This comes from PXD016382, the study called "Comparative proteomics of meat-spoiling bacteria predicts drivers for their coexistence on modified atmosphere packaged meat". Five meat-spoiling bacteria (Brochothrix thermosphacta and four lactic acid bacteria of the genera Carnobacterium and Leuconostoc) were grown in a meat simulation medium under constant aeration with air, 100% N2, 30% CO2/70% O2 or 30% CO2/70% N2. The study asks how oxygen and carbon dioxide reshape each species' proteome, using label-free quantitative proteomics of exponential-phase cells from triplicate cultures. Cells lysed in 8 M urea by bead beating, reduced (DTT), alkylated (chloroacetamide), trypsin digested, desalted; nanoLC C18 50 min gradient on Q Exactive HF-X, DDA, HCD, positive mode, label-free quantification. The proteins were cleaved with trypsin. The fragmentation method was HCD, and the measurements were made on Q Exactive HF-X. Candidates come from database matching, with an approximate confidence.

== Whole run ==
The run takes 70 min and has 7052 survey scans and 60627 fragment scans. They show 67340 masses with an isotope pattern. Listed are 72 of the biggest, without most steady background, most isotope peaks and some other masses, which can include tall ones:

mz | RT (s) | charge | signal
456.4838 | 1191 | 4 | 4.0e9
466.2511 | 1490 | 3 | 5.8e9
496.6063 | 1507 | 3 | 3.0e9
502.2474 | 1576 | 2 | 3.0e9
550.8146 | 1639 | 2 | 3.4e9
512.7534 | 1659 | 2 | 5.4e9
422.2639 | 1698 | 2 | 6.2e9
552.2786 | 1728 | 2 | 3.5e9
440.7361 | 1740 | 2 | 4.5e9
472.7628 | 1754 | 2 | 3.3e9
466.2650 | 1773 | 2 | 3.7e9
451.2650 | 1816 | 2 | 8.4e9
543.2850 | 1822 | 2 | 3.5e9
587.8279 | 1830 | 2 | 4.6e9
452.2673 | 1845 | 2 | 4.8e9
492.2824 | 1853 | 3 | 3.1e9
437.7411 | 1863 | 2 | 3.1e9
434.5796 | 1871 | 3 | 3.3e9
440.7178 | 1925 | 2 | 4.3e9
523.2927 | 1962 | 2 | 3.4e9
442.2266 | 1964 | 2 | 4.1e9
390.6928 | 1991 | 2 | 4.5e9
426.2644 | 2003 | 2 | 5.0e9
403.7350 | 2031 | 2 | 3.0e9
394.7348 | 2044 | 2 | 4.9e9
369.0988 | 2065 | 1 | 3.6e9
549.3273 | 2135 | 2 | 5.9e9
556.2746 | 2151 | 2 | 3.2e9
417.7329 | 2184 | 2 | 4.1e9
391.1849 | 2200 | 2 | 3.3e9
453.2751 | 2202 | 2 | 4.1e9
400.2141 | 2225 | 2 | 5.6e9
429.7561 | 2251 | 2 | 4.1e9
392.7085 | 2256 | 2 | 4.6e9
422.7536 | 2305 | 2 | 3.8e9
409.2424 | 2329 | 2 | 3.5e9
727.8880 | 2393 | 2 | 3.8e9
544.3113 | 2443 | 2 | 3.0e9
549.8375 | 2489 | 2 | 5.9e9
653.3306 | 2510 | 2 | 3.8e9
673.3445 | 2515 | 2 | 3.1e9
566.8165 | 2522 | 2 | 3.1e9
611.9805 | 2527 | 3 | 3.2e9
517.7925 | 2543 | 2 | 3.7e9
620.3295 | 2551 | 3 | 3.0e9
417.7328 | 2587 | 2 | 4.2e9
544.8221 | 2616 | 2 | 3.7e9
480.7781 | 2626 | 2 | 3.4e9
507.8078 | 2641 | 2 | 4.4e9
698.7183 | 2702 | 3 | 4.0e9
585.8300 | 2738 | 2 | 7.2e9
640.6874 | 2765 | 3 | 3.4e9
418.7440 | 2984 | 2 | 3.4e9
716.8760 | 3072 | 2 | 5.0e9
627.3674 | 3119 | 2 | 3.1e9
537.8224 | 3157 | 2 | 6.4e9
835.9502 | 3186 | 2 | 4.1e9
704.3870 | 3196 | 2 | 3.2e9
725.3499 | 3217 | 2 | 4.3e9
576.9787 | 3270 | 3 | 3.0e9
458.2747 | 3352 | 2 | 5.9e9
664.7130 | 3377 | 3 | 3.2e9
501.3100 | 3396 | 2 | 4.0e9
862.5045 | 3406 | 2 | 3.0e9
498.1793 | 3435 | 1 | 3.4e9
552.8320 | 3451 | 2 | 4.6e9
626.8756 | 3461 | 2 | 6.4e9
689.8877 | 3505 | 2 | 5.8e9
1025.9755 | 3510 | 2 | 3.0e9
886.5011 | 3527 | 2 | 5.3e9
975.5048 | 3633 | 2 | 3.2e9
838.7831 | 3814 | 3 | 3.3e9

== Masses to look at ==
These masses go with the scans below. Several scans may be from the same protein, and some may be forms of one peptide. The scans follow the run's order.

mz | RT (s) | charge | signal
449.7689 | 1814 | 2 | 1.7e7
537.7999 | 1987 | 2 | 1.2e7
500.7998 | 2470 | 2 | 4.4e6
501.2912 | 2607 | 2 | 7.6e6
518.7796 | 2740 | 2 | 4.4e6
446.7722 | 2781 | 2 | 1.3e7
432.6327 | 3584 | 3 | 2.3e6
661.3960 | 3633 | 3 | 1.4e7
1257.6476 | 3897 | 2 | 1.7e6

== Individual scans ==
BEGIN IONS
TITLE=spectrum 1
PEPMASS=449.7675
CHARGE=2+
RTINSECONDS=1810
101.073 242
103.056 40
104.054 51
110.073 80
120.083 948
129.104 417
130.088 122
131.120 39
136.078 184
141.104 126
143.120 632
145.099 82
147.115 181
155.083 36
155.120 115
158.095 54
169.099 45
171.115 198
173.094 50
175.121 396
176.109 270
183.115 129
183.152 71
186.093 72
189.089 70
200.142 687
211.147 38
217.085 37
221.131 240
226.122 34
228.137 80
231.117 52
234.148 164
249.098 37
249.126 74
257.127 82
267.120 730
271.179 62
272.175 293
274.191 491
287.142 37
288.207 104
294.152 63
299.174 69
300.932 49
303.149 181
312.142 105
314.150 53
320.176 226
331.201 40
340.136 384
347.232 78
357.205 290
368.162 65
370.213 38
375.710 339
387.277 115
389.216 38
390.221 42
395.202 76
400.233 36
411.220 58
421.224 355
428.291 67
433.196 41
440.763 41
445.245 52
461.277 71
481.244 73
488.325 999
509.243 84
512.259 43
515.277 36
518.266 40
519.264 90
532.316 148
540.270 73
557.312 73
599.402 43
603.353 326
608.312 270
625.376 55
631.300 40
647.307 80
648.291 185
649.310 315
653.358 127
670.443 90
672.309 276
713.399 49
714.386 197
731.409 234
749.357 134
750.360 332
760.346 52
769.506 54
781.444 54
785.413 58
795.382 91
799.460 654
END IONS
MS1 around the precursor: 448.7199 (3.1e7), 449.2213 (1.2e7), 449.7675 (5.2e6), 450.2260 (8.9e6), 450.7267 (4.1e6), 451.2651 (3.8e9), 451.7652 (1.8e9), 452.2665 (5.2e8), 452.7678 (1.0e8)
Match: no reliable match

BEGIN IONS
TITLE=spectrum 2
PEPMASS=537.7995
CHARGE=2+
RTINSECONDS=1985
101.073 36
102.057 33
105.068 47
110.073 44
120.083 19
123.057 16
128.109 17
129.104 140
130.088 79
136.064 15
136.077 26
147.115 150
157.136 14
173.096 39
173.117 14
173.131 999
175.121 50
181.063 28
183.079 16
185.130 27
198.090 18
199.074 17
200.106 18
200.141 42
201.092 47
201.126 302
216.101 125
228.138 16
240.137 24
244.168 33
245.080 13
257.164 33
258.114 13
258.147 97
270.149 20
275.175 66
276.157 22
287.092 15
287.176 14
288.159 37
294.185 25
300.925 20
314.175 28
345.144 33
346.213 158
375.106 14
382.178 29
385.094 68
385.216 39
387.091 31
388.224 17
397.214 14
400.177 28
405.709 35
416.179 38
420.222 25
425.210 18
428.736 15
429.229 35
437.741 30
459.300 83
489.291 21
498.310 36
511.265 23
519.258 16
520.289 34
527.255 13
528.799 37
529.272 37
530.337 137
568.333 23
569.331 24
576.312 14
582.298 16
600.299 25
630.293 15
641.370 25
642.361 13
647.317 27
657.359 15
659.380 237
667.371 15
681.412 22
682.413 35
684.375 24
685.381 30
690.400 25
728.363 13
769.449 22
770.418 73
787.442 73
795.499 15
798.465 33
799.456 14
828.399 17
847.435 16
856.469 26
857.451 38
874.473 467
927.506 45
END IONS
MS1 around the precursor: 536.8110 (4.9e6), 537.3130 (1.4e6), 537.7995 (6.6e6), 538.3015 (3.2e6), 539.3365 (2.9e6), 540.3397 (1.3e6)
Match: SLSQEALAQK
Est. probability: 99%
From: XRE family transcriptional regulator (KII88_04720, A0AB35FZU0)
Ions assigned:
147.115: y1
275.175: y2
346.213: y3
459.300: y4
530.337: y5
659.380: y6
787.442: y7
874.473: y8
437.741: y8^2+
201.126: b2
288.159: b3
129.104: y1-H2O
130.088: y1-NH3
257.164: y2-H2O
258.147: y2-NH3
641.370: y6-H2O
642.361: y6-NH3
770.418: y7-NH3
385.216: y7-H2O^2+
856.469: y8-H2O
857.451: y8-NH3
428.736: y8-H2O^2+
429.229: y8-NH3^2+
270.149: b3-H2O
527.255: b5-H2O
173.131: a2
528.799: precursor-H2O^2+
157.136: internal-AL-CO
185.130: internal-AL
198.090: internal-SQ-H2O
200.106: internal-AQ
216.101: internal-SQ
258.114: internal-QE
314.175: internal-EAL
345.144: internal-SQE
101.073: Q immonium
102.057: E immonium

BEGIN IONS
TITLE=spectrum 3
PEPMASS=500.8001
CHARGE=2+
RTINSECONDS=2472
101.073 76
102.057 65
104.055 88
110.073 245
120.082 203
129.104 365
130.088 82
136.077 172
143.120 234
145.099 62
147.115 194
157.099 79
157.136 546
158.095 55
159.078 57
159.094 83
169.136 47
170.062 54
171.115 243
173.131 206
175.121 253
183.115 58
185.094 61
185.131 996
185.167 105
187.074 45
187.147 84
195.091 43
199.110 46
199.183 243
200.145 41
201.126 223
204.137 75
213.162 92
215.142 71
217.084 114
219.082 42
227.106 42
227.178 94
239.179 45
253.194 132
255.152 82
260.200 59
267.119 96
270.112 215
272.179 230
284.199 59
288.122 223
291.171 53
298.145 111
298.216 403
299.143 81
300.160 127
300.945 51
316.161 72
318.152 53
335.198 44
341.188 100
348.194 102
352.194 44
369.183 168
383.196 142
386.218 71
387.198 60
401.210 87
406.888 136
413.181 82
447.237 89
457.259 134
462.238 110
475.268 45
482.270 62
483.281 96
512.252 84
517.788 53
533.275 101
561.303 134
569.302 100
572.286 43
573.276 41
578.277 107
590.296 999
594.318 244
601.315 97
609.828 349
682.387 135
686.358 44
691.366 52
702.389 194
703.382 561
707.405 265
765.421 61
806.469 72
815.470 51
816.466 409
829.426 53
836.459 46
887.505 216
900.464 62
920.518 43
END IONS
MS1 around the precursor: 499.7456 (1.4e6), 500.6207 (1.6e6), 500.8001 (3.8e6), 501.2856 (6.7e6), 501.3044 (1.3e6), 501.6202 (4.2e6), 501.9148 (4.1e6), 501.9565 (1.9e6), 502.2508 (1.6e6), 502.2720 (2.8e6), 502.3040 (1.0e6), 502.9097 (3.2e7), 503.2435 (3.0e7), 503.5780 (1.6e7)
Match: IALLGANGSGK
Est. probability: 99%
From: XRE family transcriptional regulator (KII88_04720, A0AB35FZU0)
Ions assigned:
147.115: y1
204.137: y2
291.171: y3
348.194: y4
462.238: y5
533.275: y6
590.296: y7
703.382: y8
352.194: y8^2+
816.466: y9
887.505: y10
185.131: b2
298.216: b3
129.104: y1-H2O
130.088: y1-NH3
572.286: y7-H2O
573.276: y7-NH3
686.358: y8-NH3
157.136: a2
Further peaks fit a co-eluting peptide: IGIPSNNVLHANPR, charge 3, m/z 501.28; its peaks: b2 171.115, y1 175.121, b3 284.199, y3 386.218, y4 457.259, y5 594.318, y6 707.405, y7 806.469, y8 920.518

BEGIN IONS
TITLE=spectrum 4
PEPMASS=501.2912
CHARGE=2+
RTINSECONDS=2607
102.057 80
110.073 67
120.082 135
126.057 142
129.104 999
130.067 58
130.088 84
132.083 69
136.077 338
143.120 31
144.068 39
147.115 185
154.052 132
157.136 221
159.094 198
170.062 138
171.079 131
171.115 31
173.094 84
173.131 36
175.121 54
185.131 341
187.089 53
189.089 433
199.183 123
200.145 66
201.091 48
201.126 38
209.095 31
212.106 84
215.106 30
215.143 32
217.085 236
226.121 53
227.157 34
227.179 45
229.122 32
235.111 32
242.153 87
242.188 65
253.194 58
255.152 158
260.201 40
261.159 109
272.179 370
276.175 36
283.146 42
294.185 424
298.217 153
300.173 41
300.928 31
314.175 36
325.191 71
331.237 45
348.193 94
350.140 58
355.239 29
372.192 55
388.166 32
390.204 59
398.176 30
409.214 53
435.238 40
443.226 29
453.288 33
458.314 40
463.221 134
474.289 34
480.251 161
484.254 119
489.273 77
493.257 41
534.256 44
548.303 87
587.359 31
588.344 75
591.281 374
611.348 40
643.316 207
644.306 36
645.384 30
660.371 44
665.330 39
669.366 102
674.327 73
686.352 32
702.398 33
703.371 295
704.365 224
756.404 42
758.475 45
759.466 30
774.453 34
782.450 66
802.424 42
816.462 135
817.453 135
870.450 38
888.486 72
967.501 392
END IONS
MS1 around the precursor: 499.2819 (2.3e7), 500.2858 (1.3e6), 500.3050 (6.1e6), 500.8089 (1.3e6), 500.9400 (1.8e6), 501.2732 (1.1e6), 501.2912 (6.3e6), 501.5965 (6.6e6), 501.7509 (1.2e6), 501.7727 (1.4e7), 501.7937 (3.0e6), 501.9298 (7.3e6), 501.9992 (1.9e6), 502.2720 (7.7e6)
Against scan 3, the neutral mass is about 0.98 Da heavier. Shared peaks include scan 3's b2, b3, y1 and y4. Moved by the same mass: scan 3's y5 to 463.221, y6 to 534.256, y7 to 591.281, y8 to 704.365, y9 to 817.453.
Match: IALLGAN(deam)GSGK
Est. probability: 98%
From: XRE family transcriptional regulator (KII88_04720, A0AB35FZU0)
Ions assigned:
147.115: y1
348.193: y4
463.221: y5
534.256: y6
591.281: y7
704.365: y8
817.453: y9
888.486: y10
185.131: b2
298.217: b3
129.104: y1-H2O
130.088: y1-NH3
686.352: y8-H2O
157.136: a2

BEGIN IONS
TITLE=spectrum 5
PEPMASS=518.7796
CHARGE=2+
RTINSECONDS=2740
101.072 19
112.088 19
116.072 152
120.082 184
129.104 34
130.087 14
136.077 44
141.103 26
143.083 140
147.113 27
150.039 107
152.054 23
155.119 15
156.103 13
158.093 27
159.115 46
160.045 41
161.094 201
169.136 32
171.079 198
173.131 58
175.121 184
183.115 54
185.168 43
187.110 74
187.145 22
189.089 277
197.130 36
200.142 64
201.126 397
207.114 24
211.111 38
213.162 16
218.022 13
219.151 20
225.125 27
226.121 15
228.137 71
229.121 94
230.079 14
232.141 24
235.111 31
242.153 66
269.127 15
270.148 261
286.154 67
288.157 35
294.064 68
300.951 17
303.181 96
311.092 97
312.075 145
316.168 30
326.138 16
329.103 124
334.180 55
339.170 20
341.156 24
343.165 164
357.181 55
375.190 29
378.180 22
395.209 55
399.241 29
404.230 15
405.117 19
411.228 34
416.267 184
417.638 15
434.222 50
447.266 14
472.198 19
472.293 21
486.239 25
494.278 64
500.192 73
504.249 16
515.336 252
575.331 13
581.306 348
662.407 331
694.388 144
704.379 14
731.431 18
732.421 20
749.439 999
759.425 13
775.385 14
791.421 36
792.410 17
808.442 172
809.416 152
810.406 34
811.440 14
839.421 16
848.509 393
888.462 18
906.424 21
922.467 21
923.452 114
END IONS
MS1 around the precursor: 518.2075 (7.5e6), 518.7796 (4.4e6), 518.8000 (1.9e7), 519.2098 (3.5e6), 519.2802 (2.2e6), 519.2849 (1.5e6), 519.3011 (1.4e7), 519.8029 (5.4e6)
Match: DINLSVYGR
Est. probability: 99%
From: XRE family transcriptional regulator (KII88_04720, A0AB35FZU0)
Ions assigned:
175.121: y1
232.141: y2
395.209: y3
494.278: y4
581.306: y5
694.388: y6
808.442: y7
229.121: b2
343.165: b3
158.093: y1-NH3
378.180: y3-NH3
791.421: y7-NH3
211.111: b2-H2O
326.138: b3-NH3
201.126: a2
112.088: R-NH3 immonium
136.077: Y immonium
Further peaks fit a co-eluting peptide: STVSFVLQR, charge 2, m/z 518.80; its peaks: b2 189.089, b3 288.157, y2 303.181, b4 375.190, y3 416.267, y4 515.336, y5 662.407, y6 749.439, y7 848.509

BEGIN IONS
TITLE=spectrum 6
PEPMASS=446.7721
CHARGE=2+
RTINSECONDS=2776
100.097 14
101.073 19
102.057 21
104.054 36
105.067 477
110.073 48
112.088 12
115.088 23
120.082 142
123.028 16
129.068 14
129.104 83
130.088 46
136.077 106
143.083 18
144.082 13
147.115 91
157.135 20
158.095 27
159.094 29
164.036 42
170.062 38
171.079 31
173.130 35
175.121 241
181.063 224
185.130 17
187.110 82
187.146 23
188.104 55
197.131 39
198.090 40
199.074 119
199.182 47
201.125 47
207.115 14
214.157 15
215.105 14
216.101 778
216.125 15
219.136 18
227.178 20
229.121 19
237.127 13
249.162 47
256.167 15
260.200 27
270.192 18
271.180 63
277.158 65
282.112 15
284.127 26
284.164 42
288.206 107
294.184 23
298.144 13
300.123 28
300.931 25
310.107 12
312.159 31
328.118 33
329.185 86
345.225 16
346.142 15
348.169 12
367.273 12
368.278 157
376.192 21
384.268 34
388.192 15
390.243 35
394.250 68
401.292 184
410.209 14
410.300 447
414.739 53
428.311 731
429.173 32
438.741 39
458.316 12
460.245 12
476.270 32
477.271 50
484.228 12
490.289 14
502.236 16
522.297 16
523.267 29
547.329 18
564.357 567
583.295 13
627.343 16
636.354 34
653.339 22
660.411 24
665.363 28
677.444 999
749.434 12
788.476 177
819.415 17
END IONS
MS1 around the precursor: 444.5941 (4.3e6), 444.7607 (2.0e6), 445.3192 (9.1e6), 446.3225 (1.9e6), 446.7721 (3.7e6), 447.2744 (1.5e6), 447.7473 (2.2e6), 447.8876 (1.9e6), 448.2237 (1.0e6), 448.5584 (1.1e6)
Match: SQLYLLR
Est. probability: 99%
From: XRE family transcriptional regulator (KII88_04720, A0AB35FZU0)
Ions assigned:
175.121: y1
288.206: y2
401.292: y3
564.357: y4
677.444: y5
216.101: b2
329.185: b3
158.095: y1-NH3
271.180: y2-NH3
384.268: y3-NH3
547.329: y4-NH3
660.411: y5-NH3
788.476: y6-NH3
198.090: b2-H2O
199.074: b2-NH3
312.159: b3-NH3
188.104: a2
199.182: internal-LL-CO
227.178: internal-LL
249.162: internal-LY-CO
277.158: internal-LY
390.243: internal-LYL
101.073: Q immonium
112.088: R-NH3 immonium
136.077: Y immonium

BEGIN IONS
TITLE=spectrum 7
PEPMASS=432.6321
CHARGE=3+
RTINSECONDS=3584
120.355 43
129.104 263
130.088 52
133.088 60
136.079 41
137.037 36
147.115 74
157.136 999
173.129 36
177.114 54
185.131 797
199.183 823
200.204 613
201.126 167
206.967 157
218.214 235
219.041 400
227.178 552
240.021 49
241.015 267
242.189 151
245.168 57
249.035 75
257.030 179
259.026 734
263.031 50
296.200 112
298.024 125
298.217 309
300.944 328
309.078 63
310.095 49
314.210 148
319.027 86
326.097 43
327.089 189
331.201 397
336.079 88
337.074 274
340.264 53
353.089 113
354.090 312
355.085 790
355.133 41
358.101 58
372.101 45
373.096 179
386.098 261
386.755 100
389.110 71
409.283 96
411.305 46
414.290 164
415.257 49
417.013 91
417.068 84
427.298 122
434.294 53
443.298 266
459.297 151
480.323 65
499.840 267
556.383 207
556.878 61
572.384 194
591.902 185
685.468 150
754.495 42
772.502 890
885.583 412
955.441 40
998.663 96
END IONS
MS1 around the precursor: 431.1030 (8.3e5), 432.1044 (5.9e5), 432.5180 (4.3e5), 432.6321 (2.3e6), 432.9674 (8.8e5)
Match: LALLISLLKPSK
Est. probability: 99%
From: XRE family transcriptional regulator (KII88_04720, A0AB35FZU0)
Ions assigned:
147.115: y1
331.201: y3
459.297: y4
572.384: y5
685.468: y6
772.502: y7
386.755: y7^2+
885.583: y8
443.298: y8^2+
499.840: y9^2+
556.383: y10^2+
591.902: y11^2+
185.131: b2
298.217: b3
411.305: b4
129.104: y1-H2O
130.088: y1-NH3
754.495: y7-H2O
434.294: y8-H2O^2+
157.136: a2
296.200: internal-LIS-H2O
314.210: internal-LIS
340.264: internal-LLI
427.298: internal-LLIS

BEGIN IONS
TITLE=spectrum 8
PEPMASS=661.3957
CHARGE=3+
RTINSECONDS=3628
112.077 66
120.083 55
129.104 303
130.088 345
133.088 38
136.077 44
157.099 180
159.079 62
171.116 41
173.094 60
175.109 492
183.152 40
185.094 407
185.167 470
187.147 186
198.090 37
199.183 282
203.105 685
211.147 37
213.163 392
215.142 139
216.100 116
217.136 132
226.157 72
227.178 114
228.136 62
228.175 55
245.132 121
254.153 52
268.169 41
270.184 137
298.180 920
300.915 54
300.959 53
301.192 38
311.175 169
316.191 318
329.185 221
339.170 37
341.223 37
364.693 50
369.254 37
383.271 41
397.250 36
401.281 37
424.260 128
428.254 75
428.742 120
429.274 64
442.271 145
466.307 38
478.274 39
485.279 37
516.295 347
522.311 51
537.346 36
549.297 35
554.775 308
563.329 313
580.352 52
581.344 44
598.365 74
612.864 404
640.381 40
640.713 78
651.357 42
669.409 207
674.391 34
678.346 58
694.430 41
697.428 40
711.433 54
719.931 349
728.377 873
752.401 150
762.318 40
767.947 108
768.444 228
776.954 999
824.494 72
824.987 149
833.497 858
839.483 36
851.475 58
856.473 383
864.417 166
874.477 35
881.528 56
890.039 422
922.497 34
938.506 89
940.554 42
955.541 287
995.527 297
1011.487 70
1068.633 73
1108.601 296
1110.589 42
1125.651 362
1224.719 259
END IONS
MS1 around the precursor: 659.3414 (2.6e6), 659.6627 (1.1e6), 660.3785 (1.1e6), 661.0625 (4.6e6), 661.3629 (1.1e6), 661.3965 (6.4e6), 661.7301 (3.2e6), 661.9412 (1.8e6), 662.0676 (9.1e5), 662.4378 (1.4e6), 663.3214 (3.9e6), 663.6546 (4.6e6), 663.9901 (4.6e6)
Match: TTIINTIVGLVKPDGGQVR via the M+1 peak
Est. probability: 99%
From: XRE family transcriptional regulator (KII88_04720, A0AB35FZU0)
Ions assigned:
516.295: y5
728.377: y7
364.693: y7^2+
856.473: y8
428.742: y8^2+
955.541: y9
478.274: y9^2+
1068.633: y10
1125.651: y11
563.329: y11^2+
1224.719: y12
612.864: y12^2+
669.409: y13^2+
719.931: y14^2+
776.954: y15^2+
833.497: y16^2+
890.039: y17^2+
203.105: b2
316.191: b3
429.274: b4
767.947: y15-H2O^2+
768.444: y15-NH3^2+
824.494: y16-H2O^2+
824.987: y16-NH3^2+
881.528: y17-NH3^2+
185.094: b2-H2O
298.180: b3-H2O
175.109: a2
401.281: a4
129.104: internal-VG-CO
157.099: internal-VG
171.116: internal-GL
185.167: internal-IV-CO
187.147: internal-TI-CO
198.090: internal-NT-H2O
199.183: internal-II-CO
213.163: internal-IV
215.142: internal-TI
216.100: internal-NT
226.157: internal-KP
227.178: internal-II
228.136: internal-IN
228.175: internal-VK
270.184: internal-IVG
311.175: internal-INT-H2O
329.185: internal-INT
341.223: internal-IIN
369.254: internal-VGLV
383.271: internal-IVGL
428.254: internal-NTIV
442.271: internal-TIIN

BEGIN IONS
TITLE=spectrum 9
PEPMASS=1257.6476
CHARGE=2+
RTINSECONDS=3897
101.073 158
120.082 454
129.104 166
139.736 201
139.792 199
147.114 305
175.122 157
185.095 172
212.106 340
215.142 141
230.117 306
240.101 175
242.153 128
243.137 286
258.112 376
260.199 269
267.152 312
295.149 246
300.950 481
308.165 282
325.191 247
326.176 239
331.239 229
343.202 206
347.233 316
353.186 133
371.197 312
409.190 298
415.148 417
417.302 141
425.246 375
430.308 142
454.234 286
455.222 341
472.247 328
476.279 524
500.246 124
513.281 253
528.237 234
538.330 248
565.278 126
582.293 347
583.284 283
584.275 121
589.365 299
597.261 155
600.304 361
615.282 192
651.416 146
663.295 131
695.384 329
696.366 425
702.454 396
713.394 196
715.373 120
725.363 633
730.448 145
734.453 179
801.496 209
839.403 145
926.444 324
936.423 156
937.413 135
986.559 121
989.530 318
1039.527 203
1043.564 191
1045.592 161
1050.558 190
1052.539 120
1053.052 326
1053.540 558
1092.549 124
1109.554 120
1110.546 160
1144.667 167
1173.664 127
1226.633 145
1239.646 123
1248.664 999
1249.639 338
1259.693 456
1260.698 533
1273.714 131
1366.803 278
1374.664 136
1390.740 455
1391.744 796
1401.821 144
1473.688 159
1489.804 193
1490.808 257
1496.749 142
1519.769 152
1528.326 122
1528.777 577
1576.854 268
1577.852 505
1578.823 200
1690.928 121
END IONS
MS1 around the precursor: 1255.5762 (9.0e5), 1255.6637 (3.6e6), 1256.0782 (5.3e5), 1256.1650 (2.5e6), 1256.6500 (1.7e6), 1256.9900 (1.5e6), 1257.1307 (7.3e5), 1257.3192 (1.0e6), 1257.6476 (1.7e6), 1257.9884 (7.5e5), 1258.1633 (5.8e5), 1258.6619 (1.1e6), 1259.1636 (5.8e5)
Match: FFNPSDDLSVMSQENVLIESLK via the M+2 peak
Est. probability: 90%
From: XRE family transcriptional regulator (KII88_04720, A0AB35FZU0)
Ions assigned:
147.114: y1
260.199: y2
347.233: y3
476.279: y4
589.365: y5
702.454: y6
1259.693: y11
1390.740: y12
1489.804: y13
1576.854: y14
1052.539: y19^2+
1109.554: y20^2+
295.149: b2
409.190: b3
936.423: b8
129.104: y1-H2O
267.152: a2
101.073: Q immonium
120.082: F immonium
1260.698: y11 13C
1391.744: y12 13C
1490.808: y13 13C
1577.852: y14 13C

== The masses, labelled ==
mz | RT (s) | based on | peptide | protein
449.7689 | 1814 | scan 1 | unknown | -
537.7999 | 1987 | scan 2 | SLSQEALAQK | XRE family transcriptional regulator (A0AB35FZU0)
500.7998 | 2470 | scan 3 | IALLGANGSGK | XRE family transcriptional regulator (A0AB35FZU0)
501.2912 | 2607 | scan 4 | IALLGAN(deam)GSGK | XRE family transcriptional regulator (A0AB35FZU0)
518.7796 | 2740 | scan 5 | DINLSVYGR | XRE family transcriptional regulator (A0AB35FZU0)
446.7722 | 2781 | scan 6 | SQLYLLR | XRE family transcriptional regulator (A0AB35FZU0)
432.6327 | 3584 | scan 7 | LALLISLLKPSK | XRE family transcriptional regulator (A0AB35FZU0)
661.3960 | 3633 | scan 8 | TTIINTIVGLVKPDGGQVR via the M+1 peak | XRE family transcriptional regulator (A0AB35FZU0)
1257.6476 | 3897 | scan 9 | FFNPSDDLSVMSQENVLIESLK via the M+2 peak | XRE family transcriptional regulator (A0AB35FZU0)

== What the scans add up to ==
- Scans 2, 3, 4, 5, 6, 7, 8 and 9: 7 peptides of XRE family transcriptional regulator (KII88_04720, A0AB35FZU0). These scans cover residues 7-13, 17-26, 91-99, 102-131, 133-154 and 202-213 of its 296 residues.